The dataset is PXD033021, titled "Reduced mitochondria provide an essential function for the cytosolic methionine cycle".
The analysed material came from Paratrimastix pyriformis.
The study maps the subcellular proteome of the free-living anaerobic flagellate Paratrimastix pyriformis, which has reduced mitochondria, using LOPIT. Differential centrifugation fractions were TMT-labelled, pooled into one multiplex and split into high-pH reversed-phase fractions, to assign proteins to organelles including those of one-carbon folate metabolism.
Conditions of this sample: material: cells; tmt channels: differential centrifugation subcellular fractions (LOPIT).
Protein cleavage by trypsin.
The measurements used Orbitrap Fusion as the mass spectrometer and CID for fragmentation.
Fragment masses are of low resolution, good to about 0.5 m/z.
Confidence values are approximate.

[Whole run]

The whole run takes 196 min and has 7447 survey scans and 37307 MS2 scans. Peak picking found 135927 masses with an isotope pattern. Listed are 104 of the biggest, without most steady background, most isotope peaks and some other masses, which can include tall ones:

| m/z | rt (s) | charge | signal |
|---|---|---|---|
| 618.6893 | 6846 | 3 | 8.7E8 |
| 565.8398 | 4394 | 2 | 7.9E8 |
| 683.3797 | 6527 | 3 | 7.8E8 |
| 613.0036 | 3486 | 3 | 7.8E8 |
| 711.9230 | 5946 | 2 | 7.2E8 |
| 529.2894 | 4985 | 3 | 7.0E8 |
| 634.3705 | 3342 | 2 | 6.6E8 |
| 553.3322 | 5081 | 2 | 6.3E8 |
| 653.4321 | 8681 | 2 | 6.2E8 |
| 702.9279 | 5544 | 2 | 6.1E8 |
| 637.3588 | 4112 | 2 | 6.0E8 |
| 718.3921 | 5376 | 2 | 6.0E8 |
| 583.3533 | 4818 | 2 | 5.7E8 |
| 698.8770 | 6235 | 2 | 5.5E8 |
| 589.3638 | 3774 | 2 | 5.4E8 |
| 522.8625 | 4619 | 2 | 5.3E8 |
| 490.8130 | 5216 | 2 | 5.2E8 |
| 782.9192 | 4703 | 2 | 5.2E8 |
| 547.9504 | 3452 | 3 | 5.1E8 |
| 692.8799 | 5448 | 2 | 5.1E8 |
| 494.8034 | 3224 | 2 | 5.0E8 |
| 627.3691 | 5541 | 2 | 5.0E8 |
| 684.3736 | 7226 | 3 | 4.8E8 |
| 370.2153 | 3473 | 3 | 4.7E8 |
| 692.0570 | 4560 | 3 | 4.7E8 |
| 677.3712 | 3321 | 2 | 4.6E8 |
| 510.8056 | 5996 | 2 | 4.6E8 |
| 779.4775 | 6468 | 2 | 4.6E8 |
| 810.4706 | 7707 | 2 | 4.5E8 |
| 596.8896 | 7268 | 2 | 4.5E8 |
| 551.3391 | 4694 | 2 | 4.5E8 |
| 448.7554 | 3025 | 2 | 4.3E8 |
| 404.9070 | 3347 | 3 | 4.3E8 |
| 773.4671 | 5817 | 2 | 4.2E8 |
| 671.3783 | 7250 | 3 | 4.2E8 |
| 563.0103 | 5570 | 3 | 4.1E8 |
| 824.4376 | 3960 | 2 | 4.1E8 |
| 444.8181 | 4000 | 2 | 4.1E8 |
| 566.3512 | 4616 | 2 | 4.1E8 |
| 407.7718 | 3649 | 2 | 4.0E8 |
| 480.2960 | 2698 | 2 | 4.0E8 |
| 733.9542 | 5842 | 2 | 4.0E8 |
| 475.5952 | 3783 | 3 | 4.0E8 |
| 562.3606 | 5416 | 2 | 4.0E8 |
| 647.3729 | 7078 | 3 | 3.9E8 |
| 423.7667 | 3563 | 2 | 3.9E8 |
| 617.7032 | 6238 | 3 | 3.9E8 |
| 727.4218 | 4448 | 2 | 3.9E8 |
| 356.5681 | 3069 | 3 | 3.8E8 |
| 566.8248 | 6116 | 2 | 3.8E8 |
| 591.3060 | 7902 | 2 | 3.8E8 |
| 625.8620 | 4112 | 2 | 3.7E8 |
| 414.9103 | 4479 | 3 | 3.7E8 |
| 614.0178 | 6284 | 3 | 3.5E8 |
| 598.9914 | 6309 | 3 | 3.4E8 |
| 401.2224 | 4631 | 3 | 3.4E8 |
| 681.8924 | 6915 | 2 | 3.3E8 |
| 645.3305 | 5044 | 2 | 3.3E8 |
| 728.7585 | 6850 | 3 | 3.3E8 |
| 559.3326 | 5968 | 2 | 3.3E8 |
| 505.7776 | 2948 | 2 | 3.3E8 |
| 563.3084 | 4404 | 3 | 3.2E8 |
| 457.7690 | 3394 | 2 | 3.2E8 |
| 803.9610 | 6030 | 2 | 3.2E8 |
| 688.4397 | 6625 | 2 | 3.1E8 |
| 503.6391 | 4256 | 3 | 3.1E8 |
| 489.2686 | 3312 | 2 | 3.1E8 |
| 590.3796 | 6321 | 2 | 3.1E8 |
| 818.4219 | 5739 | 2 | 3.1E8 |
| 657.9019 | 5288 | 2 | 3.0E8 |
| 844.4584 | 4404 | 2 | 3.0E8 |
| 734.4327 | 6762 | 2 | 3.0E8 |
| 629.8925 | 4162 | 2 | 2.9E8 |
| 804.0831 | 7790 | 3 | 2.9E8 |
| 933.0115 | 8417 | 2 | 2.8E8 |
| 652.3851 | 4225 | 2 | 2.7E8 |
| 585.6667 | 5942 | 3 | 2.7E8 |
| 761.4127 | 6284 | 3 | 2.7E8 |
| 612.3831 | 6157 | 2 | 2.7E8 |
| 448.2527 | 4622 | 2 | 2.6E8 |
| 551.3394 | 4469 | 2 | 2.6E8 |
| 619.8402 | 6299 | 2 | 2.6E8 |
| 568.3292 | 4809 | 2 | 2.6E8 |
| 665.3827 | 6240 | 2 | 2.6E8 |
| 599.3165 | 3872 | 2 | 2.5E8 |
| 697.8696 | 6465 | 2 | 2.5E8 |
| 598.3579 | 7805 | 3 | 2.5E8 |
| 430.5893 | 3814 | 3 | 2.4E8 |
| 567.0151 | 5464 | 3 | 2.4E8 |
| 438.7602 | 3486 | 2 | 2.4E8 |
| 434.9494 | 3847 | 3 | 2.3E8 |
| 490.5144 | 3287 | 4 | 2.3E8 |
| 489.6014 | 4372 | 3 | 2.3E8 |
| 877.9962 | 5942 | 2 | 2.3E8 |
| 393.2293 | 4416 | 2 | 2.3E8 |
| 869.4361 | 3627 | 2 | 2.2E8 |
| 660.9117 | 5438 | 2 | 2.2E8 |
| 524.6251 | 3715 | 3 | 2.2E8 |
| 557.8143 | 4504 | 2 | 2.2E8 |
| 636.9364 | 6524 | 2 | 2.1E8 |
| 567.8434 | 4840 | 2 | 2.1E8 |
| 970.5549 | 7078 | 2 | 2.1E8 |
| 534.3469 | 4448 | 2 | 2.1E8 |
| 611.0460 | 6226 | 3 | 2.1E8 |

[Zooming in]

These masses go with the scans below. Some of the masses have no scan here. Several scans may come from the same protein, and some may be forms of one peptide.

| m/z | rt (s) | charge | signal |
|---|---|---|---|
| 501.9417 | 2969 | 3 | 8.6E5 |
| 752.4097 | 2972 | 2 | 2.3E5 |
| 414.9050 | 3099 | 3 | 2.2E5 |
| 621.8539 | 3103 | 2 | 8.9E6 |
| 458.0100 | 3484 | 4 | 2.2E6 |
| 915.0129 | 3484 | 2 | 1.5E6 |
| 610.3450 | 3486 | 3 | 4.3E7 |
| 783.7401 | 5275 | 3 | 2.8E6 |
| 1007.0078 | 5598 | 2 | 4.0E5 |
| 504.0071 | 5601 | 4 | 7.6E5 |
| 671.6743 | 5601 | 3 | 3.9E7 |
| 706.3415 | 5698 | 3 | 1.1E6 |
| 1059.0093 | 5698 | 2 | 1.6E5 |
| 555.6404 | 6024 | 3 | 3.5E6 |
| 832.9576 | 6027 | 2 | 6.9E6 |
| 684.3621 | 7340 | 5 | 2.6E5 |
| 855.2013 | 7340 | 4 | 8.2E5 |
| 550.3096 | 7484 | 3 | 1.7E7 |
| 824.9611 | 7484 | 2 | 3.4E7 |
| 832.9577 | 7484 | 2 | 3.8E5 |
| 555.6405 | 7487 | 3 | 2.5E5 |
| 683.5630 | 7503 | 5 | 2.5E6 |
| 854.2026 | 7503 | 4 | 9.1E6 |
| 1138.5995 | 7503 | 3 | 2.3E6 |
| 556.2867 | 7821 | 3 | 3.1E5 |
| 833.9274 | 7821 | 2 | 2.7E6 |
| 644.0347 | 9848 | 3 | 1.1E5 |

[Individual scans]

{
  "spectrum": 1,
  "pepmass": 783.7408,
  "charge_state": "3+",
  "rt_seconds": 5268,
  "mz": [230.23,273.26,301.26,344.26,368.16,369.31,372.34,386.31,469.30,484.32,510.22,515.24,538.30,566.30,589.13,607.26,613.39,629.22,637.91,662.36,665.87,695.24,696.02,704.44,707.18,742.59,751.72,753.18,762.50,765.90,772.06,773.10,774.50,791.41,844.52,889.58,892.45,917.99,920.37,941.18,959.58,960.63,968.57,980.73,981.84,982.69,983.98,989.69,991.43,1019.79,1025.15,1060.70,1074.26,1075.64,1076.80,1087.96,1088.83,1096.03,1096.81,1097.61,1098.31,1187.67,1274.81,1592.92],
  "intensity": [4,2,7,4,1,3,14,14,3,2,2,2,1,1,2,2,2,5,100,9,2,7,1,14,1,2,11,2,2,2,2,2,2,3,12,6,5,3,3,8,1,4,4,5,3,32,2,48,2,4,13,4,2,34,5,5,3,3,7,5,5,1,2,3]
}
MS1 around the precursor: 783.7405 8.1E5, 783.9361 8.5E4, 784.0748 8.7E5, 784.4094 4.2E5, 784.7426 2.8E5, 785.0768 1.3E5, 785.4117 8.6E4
Candidates, best first:
  [+229.1629]-AAPPPPAEDVRVEEFEPNR (confidence 0.99)
Peak identities: y3 = 386.31; y4 = 515.24; y5 = 662.36; y6 = 791.41; y7 = 920.37; y8++ = 510.22; y10 = 1274.81; y10++ = 637.91; y15++ = 892.45; y16++ = 941.18; y17++ = 989.69; y18++ = 1025.15; b1 = 301.26; b2 = 372.34; b3 = 469.30; b8 = 960.63; b9 = 1075.64; b15++ = 917.99; b16++ = 982.69; y3-NH3 = 369.31; y12-NH3++ = 751.72; y17-H2O++ = 980.73; a1 = 273.26; a2 = 344.26; b9 13C = 1076.80

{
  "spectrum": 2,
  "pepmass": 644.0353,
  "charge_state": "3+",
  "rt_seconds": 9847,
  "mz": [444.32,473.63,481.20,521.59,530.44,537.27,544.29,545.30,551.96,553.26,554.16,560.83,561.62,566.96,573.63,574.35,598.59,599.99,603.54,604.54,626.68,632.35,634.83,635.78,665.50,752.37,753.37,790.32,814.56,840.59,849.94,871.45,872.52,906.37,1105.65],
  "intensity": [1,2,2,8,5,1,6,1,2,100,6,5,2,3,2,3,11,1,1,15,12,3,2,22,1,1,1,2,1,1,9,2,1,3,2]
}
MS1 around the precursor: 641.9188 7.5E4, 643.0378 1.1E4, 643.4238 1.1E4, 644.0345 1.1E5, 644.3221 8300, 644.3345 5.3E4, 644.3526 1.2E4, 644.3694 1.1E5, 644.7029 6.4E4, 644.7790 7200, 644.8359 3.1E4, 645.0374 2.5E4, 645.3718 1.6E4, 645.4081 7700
Candidates, best first:
  [+229.1629]-TNVLMGTLSPAQLAAIT (confidence 0.60)
  something else (confidence 0.40)
Peak identities: y9 = 871.45; b3 = 544.29; b8++ = 530.44; b15++ = 849.94; b16++ = 906.37; b3 13C = 545.30; y9 13C = 872.52

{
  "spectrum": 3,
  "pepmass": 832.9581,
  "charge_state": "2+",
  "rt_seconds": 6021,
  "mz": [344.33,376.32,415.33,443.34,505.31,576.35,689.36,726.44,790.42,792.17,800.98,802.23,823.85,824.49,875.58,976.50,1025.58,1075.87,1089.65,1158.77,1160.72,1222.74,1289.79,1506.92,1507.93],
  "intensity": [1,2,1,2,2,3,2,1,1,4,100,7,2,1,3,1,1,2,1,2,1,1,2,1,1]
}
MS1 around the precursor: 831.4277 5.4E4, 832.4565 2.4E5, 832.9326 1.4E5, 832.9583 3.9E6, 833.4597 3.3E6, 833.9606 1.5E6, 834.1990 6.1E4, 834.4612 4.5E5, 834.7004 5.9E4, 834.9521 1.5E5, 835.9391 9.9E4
Candidates, best first:
  [+229.1629]-NVM[+15.9949]AEWLAEK[+229.1629] (confidence 0.90)
Peak identities: y1 = 376.32; y3 = 576.35; y5 = 875.58; b5 = 790.42; b6 = 976.50; b7 = 1089.65; b8 = 1160.72; b9 = 1289.79; p-H2O++ = 823.85

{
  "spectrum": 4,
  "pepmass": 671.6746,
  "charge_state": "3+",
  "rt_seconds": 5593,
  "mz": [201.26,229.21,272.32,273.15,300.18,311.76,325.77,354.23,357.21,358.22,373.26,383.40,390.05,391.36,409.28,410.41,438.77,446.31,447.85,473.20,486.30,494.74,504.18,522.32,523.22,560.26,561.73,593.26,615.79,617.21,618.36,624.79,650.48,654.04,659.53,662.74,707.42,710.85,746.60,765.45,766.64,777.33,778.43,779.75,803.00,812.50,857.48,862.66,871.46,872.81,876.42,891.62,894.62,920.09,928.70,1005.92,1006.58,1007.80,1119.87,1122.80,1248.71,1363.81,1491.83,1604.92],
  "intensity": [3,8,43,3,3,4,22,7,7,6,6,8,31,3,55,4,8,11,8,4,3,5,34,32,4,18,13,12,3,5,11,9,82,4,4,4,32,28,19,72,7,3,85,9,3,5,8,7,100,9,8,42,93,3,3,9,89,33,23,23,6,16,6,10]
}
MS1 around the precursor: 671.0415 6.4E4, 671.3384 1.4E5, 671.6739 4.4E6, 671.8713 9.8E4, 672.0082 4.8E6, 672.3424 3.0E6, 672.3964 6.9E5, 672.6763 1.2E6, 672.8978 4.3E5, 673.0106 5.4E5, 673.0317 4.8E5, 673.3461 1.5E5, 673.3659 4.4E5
Candidates, best first:
  [+229.1629]-C[+57.0215]PYGALDIEDGAIHPR (confidence 0.99)
Peak identities: y2 = 272.32; y3 = 409.28; y4 = 522.32; y5 = 593.26; y6 = 650.48; y7 = 765.45; y7++ = 383.40; y8 = 894.62; y8++ = 447.85; y10 = 1122.80; y10++ = 561.73; y11++ = 618.36; y12++ = 654.04; y15++ = 812.50; b4 = 707.42; b5 = 778.43; b6 = 891.62; b6++ = 446.31; b7 = 1006.58; b8 = 1119.87; b8++ = 560.26; b9 = 1248.71; b9++ = 624.79; b11++ = 710.85; b12 = 1491.83; b12++ = 746.60; b13 = 1604.92; b13++ = 803.00; b14++ = 871.46; b15++ = 920.09; y3-H2O = 391.36; y8-H2O++ = 438.77; b14-H2O++ = 862.66; y6++ or b3++ = 325.77; b5++ or b1 = 390.05; y13 or b10 = 1363.81; y3 13C = 410.41; y4 13C = 523.22; y7 13C = 766.64

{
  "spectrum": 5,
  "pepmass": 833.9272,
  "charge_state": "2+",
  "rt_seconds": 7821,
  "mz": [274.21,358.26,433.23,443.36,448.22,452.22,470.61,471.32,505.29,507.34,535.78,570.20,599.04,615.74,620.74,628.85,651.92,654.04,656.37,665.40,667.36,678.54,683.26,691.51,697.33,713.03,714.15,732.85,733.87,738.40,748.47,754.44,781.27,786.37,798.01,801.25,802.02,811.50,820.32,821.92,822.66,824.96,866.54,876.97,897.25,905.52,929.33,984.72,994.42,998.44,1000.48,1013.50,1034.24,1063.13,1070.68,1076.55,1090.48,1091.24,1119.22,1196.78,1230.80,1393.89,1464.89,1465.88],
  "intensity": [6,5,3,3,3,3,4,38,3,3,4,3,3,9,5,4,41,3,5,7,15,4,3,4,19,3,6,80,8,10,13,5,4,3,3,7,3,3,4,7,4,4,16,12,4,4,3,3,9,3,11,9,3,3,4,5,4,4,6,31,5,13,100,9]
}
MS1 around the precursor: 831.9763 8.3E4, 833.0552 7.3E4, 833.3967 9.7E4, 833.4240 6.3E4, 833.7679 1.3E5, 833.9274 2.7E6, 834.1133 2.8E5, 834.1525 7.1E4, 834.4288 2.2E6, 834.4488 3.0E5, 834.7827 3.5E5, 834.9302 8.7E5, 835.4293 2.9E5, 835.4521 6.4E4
Candidates, best first:
  [+229.1629]-GAIPVAQFGC[+57.0215]YAPS (confidence 0.99)
Peak identities: y3 = 274.21; y7 = 801.25; y8 = 929.33; y9 = 1000.48; y11 = 1196.78; b2 = 358.26; b3 = 471.32; b5 = 667.36; b6 = 738.40; b7 = 866.54; b8 = 1013.50; b9 = 1070.68; b10 = 1230.80; b11 = 1393.89; b12 = 1464.89; a3 = 443.36; p-H2O++ = 824.96; b12 13C = 1465.88

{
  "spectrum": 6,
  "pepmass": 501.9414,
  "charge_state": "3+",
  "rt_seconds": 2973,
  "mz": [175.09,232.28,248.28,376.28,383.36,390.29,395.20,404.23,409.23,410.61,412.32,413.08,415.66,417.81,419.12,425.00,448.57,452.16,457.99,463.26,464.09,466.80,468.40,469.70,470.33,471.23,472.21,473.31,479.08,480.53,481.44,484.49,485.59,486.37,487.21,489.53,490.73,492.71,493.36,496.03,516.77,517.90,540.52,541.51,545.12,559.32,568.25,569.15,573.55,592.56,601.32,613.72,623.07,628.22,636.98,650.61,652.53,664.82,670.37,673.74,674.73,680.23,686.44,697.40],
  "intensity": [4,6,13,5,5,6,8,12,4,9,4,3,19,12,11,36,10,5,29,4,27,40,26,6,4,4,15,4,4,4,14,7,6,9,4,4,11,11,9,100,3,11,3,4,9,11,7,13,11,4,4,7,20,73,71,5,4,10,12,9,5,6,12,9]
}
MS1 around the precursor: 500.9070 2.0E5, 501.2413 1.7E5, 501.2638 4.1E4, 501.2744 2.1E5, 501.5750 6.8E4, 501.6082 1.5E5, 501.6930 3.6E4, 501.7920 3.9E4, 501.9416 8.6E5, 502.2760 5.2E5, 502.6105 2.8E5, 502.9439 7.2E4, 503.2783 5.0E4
Candidates, best first:
  [+229.1629]-LEPTHQVTHVN (confidence 0.99)
Peak identities: y6 = 697.40; y7++ = 417.81; y9++ = 516.77; b2 = 472.21; b4 = 670.37; b5++ = 404.23; b7++ = 517.90; b8++ = 568.25; b9++ = 636.98; b9+++ = 425.00; b10++ = 686.44; b5-H2O++ = 395.20; b8-H2O++ = 559.32; b6++ or y8++ = 468.40; y5 or b3 = 569.15; b9-H2O++ or b9-NH3++ = 628.22; p-H2O+++ = 496.03; b2 13C = 473.31

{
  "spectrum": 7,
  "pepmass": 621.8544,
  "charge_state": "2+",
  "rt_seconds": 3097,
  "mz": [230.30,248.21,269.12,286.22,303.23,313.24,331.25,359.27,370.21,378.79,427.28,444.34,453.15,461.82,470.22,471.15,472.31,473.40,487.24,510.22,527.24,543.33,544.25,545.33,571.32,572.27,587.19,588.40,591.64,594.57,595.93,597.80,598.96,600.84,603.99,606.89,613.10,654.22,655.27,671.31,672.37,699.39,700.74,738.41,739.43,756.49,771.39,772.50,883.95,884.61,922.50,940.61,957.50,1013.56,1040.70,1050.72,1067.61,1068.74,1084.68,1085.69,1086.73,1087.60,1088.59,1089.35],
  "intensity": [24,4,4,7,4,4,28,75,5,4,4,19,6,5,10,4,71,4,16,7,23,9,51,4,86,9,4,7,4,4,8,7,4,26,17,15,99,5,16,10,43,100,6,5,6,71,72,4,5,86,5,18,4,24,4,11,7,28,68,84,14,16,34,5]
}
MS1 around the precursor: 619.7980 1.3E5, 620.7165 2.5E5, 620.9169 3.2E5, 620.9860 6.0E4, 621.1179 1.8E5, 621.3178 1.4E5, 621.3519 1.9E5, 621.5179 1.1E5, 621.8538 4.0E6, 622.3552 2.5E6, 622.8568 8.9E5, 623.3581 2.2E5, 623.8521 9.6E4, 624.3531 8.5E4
Candidates, best first:
  [+229.1629]-EIVQGPSQR (confidence 0.99)
Peak identities: y2 = 303.23; y4 = 487.24; y5 = 544.25; y6 = 672.37; y7 = 771.39; y8 = 884.61; b1 = 359.27; b2 = 472.31; b3 = 571.32; b4 = 699.39; b5 = 756.49; b7 = 940.61; b8 = 1068.74; y2-NH3 = 286.22; y4-NH3 = 470.22; y5-NH3 = 527.24; y6-NH3 = 655.27; b5-H2O = 738.41; b5-NH3 = 739.43; b7-H2O = 922.50; b8-H2O = 1050.72; a1 = 331.25; a2 = 444.34; a3 = 543.33; a8 = 1040.70; p-H2O++ = 613.10; y4-NH3 13C = 471.15; b2 13C = 473.40; y5 13C = 545.33; b3 13C = 572.27; y7 13C = 772.50

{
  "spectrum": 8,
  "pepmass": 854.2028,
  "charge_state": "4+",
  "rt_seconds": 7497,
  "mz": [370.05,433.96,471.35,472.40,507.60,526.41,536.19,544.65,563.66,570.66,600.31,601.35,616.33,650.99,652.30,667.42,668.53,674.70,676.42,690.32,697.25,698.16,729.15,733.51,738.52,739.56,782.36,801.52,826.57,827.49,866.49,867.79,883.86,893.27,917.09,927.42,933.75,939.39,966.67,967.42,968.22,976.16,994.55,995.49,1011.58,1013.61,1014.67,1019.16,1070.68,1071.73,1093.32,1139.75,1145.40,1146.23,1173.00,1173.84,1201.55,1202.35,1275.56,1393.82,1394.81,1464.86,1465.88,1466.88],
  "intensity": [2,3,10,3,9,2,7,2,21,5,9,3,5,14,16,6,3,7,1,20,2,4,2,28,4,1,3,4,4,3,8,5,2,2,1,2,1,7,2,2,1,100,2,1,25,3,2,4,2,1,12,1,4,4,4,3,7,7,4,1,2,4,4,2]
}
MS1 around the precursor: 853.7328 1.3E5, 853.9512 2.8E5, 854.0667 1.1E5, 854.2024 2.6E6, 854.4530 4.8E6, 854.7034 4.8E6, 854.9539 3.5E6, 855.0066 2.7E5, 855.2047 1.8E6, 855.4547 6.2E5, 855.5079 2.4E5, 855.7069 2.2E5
Compared with scan 5, the neutral mass is about 1746.94 Da heavier. Recurring here: that scan's b3, b5, b6, b7, b8 and b12.
Candidates, best first:
  [+229.1629]-GAIPVAQFGC[+57.0215]YAPSNWSPGVPAK[+229.1629]PNVDR (confidence 0.99)
Peak identities: y5 = 600.31; y8++ = 563.66; y11++ = 690.32; y12 = 1465.88; y12++ = 733.51; y13++ = 826.57; y16+++ = 650.99; b3 = 471.35; b5 = 667.42; b6 = 738.52; b7 = 866.49; b8 = 1013.61; b8++ = 507.60; b12 = 1464.86; b3 13C = 472.40; y5 13C = 601.35; b5 13C = 668.53; b6 13C = 739.56; b8 13C = 1014.67; y12 13C = 1466.88

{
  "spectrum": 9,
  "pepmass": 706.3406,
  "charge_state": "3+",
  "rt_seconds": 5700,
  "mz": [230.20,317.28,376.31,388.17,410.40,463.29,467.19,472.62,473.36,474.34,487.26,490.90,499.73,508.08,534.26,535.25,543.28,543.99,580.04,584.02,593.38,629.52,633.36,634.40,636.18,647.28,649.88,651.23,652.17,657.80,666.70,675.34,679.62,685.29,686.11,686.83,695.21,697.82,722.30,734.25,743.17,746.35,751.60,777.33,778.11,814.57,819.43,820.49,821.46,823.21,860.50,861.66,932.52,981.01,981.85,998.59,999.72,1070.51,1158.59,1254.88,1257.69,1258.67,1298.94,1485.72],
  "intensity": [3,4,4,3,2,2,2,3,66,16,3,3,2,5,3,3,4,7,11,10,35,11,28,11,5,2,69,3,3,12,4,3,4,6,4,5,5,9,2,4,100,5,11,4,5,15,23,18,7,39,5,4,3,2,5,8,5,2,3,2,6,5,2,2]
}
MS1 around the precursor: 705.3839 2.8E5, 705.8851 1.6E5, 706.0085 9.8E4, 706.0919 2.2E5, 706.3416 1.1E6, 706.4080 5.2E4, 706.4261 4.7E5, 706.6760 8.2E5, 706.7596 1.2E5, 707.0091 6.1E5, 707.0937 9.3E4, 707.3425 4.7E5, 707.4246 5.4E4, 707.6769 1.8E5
Candidates, best first:
  [+229.1629]-C[+57.0215]M[+15.9949]SC[+57.0215]TLC[+57.0215]VNLC[+57.0215]PK[+229.1629] (confidence 0.90)
Peak identities: y1 = 376.31; y2 = 473.36; y3 = 633.36; y3++ = 317.28; y5 = 860.50; b6 = 998.59; b7 = 1158.59; b7++ = 580.04; b8 = 1257.69; b8++ = 629.52; b10++ = 743.17; b11++ = 823.21; b6-H2O++ = 490.90; y2 13C = 474.34; y3 13C = 634.40; y5 13C = 861.66; b6 13C = 999.72; b8 13C = 1258.67

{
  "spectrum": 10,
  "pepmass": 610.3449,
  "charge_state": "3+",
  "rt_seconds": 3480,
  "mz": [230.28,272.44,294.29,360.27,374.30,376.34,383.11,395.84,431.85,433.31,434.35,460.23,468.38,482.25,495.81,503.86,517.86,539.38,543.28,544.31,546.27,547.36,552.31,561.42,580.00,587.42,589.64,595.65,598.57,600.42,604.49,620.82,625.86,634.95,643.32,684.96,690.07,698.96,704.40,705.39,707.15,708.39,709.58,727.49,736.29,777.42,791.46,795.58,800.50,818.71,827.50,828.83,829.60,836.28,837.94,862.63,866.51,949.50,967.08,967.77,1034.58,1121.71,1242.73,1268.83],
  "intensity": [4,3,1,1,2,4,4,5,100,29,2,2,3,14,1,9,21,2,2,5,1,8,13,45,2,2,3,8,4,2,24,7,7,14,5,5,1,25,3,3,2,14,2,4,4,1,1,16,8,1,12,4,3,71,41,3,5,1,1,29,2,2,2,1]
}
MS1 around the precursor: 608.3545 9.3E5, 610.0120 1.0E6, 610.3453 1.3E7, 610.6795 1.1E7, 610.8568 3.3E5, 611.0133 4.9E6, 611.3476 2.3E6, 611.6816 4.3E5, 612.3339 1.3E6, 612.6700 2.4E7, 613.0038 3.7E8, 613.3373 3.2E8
Candidates, best first:
  [+229.1629]-K[+229.1629]C[+57.0215]DTASFQGK[+229.1629] (confidence 0.99)
Peak identities: y1 = 376.34; y2 = 433.31; y3 = 561.42; y4 = 708.39; y5 = 795.58; y6 = 866.51; y7 = 967.77; b1 = 587.42; b3 = 862.63; b3++ = 431.85; b4++ = 482.25; b5 = 1034.58; b5++ = 517.86; b7++ = 634.95; b8++ = 698.96; b9++ = 727.49; y3-NH3 = 544.31; b6-H2O++ = 552.31; b7-H2O++ = 625.86; p-H2O+++ = 604.49; y2 13C = 434.35; y4 13C = 709.58

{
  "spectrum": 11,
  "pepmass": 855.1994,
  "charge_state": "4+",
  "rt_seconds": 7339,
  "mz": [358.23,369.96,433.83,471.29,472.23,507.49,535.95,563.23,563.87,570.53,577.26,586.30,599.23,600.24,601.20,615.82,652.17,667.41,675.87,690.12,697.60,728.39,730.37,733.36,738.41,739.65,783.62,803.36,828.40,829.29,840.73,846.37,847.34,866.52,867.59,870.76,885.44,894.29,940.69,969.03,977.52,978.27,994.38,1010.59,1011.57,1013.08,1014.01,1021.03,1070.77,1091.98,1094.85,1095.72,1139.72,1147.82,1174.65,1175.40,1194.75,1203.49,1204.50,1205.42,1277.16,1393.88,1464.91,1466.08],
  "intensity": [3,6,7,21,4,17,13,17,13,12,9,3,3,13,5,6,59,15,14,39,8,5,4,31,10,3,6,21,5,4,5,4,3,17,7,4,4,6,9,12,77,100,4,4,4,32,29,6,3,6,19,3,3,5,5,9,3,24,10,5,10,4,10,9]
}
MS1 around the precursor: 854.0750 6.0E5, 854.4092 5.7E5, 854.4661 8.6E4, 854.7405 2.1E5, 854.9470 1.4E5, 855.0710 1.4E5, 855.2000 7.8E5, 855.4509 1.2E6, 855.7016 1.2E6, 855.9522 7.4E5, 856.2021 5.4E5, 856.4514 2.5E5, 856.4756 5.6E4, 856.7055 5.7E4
Against scan 8, this peptide measures about 3.99 Da heavier. The peaks in common include that scan's b5, b6, b7, b8++, y5, y8++, y11++ and y12++. Shifted by that mass, divided by the ion's charge: scan 8's y13++ to 828.40, y16+++ to 652.17.
Candidates, best first:
  [+229.1629]-GAIPVAQFGC[+57.0215]YAPSNW[+3.9949]SPGVPAK[+229.1629]PNVDR (confidence 0.90)
Peak identities: y5 = 600.24; y8++ = 563.23; y11++ = 690.12; y12++ = 733.36; y13++ = 828.40; y14++ = 885.44; y16++ = 977.52; y16+++ = 652.17; y17++ = 1013.08; y17+++ = 675.87; y18++ = 1094.85; y19++ = 1174.65; y20++ = 1203.49; b2 = 358.23; b3 = 471.29; b5 = 667.41; b6 = 738.41; b7 = 866.52; b8++ = 507.49; b9++ = 535.95; b11++ = 697.60; y7-H2O = 1010.59; b3 13C = 472.23; y5 13C = 601.20; b7 13C = 867.59

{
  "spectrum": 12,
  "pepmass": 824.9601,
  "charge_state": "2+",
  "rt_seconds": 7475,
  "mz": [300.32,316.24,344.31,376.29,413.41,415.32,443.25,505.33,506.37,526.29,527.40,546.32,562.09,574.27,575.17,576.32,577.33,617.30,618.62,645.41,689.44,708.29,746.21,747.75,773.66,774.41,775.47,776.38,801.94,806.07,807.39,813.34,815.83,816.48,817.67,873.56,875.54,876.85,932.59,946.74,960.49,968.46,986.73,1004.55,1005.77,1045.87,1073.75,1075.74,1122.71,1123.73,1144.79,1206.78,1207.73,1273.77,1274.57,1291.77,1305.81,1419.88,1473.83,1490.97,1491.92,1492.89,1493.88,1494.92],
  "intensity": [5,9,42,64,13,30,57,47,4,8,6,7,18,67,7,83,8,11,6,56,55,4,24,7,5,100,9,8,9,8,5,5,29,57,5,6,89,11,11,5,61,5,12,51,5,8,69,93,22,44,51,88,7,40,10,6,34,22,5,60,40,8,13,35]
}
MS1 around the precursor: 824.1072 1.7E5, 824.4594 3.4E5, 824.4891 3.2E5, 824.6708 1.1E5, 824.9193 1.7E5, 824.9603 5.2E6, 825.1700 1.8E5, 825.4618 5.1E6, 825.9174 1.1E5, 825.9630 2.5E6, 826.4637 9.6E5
Against scan 3, the neutral mass is about 16.00 Da lighter. The peaks in common include scan 3's y1, y3 and y5. Shifted by that mass: that scan's b5 to 774.41, b6 to 960.49, b7 to 1073.75, b8 to 1144.79, b9 to 1273.77.
Candidates, best first:
  [+229.1629]-NVMAEWLAEK[+229.1629] (confidence 0.99)
Peak identities: y1 = 376.29; y2 = 505.33; y3 = 576.32; y4 = 689.44; y5 = 875.54; y6 = 1004.55; y7 = 1075.74; y8 = 1206.78; y9 = 1305.81; b1 = 344.31; b2 = 443.25; b3 = 574.27; b4 = 645.41; b5 = 774.41; b6 = 960.49; b7 = 1073.75; b8 = 1144.79; b9 = 1273.77; a1 = 316.24; a2 = 415.32; a3 = 546.32; a4 = 617.30; a6 = 932.59; p-H2O++ = 815.83; y2 13C = 506.37; b3 13C = 575.17; y3 13C = 577.33; b5 13C = 775.47; y8 13C = 1207.73

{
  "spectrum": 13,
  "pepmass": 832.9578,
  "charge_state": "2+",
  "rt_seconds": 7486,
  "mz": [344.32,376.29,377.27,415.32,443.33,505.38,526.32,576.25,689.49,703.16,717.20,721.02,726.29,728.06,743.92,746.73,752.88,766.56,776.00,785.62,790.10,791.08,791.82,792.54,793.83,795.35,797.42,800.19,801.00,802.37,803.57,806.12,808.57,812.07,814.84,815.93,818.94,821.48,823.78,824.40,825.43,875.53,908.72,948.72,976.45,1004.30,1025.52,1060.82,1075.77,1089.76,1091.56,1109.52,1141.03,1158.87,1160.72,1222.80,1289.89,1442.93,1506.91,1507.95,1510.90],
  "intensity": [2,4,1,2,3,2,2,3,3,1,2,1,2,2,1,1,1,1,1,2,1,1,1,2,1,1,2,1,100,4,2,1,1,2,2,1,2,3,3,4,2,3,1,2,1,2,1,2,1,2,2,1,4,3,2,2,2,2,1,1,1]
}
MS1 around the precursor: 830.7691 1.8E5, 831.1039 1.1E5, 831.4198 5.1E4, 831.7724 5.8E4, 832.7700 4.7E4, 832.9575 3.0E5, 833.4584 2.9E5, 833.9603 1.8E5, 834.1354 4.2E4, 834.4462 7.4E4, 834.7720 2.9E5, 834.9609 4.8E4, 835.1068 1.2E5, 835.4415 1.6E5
Same precursor as scan 3, but 24 min later. Recurring here: scan 3's y1, y3 and y5.
Candidates, best first:
  [+229.1629]-NVM[+15.9949]AEWLAEK[+229.1629] (confidence 0.90)
Peak identities: y1 = 376.29; y2 = 505.38; y3 = 576.25; y4 = 689.49; y5 = 875.53; y8 = 1222.80; b1 = 344.32; b2 = 443.33; y1 13C = 377.27

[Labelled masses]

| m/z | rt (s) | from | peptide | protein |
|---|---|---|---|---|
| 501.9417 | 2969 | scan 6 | [+229.1629]-LEPTHQVTHVN | Kinesin-like protein (A0ABQ8UFJ9) |
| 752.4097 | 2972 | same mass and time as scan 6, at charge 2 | [+229.1629]-LEPTHQVTHVN | Kinesin-like protein (A0ABQ8UFJ9) |
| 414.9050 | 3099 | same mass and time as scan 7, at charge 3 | [+229.1629]-EIVQGPSQR | Kinesin-like protein (A0ABQ8UFJ9) |
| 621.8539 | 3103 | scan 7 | [+229.1629]-EIVQGPSQR | Kinesin-like protein (A0ABQ8UFJ9) |
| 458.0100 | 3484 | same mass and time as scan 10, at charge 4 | [+229.1629]-K[+229.1629]C[+57.0215]DTASFQGK[+229.1629] | Kinesin-like protein (A0ABQ8UFJ9) |
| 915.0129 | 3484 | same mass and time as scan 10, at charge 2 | [+229.1629]-K[+229.1629]C[+57.0215]DTASFQGK[+229.1629] | Kinesin-like protein (A0ABQ8UFJ9) |
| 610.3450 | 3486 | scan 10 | [+229.1629]-K[+229.1629]C[+57.0215]DTASFQGK[+229.1629] | Kinesin-like protein (A0ABQ8UFJ9) |
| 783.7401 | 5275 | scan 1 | [+229.1629]-AAPPPPAEDVRVEEFEPNR | COMPASS component SPP1 (A0ABQ8UI68) |
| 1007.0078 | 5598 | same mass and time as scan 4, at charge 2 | [+229.1629]-C[+57.0215]PYGALDIEDGAIHPR | Kinesin-like protein (A0ABQ8UFJ9) |
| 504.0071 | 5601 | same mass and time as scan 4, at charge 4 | [+229.1629]-C[+57.0215]PYGALDIEDGAIHPR | Kinesin-like protein (A0ABQ8UFJ9) |
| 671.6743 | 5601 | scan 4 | [+229.1629]-C[+57.0215]PYGALDIEDGAIHPR | Kinesin-like protein (A0ABQ8UFJ9) |
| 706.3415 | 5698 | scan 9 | [+229.1629]-C[+57.0215]M[+15.9949]SC[+57.0215]TLC[+57.0215]VNLC[+57.0215]PK[+229.1629] | Kinesin-like protein (A0ABQ8UFJ9) |
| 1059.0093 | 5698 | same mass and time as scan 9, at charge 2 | [+229.1629]-C[+57.0215]M[+15.9949]SC[+57.0215]TLC[+57.0215]VNLC[+57.0215]PK[+229.1629] | Kinesin-like protein (A0ABQ8UFJ9) |
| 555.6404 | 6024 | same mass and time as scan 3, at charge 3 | [+229.1629]-NVM[+15.9949]AEWLAEK[+229.1629] | Kinesin-like protein (A0ABQ8UFJ9) |
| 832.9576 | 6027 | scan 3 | [+229.1629]-NVM[+15.9949]AEWLAEK[+229.1629] | Kinesin-like protein (A0ABQ8UFJ9) |
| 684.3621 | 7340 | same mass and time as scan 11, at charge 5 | [+229.1629]-GAIPVAQFGC[+57.0215]YAPSNW[+3.9949]SPGVPAK[+229.1629]PNVDR | Kinesin-like protein (A0ABQ8UFJ9) |
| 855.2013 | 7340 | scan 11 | [+229.1629]-GAIPVAQFGC[+57.0215]YAPSNW[+3.9949]SPGVPAK[+229.1629]PNVDR | Kinesin-like protein (A0ABQ8UFJ9) |
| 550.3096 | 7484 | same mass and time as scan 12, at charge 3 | [+229.1629]-NVMAEWLAEK[+229.1629] | Kinesin-like protein (A0ABQ8UFJ9) |
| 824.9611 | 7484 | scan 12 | [+229.1629]-NVMAEWLAEK[+229.1629] | Kinesin-like protein (A0ABQ8UFJ9) |
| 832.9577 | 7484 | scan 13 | [+229.1629]-NVM[+15.9949]AEWLAEK[+229.1629] | Kinesin-like protein (A0ABQ8UFJ9) |
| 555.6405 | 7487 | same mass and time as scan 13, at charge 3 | [+229.1629]-NVM[+15.9949]AEWLAEK[+229.1629] | Kinesin-like protein (A0ABQ8UFJ9) |
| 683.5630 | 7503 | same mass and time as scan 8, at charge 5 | [+229.1629]-GAIPVAQFGC[+57.0215]YAPSNWSPGVPAK[+229.1629]PNVDR | Kinesin-like protein (A0ABQ8UFJ9) |
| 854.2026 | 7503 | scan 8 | [+229.1629]-GAIPVAQFGC[+57.0215]YAPSNWSPGVPAK[+229.1629]PNVDR | Kinesin-like protein (A0ABQ8UFJ9) |
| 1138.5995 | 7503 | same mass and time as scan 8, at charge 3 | [+229.1629]-GAIPVAQFGC[+57.0215]YAPSNWSPGVPAK[+229.1629]PNVDR | Kinesin-like protein (A0ABQ8UFJ9) |
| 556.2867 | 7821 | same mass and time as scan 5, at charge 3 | [+229.1629]-GAIPVAQFGC[+57.0215]YAPS | Kinesin-like protein (A0ABQ8UFJ9) |
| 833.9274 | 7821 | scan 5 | [+229.1629]-GAIPVAQFGC[+57.0215]YAPS | Kinesin-like protein (A0ABQ8UFJ9) |
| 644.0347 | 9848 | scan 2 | [+229.1629]-TNVLMGTLSPAQLAAIT (uncertain) | COMPASS component SPP1 (A0ABQ8UI68), if the peptide is right |

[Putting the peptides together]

- Scans 3, 4, 5, 6, 7, 8, 9, 10, 11, 12 and 13: 8 peptides of Kinesin-like protein (PAPYR_8701, A0ABQ8UFJ9). These scans cover residues 680-690, 736-745, 762-799, 874-889, 895-907 and 929-937 of its 988 residues.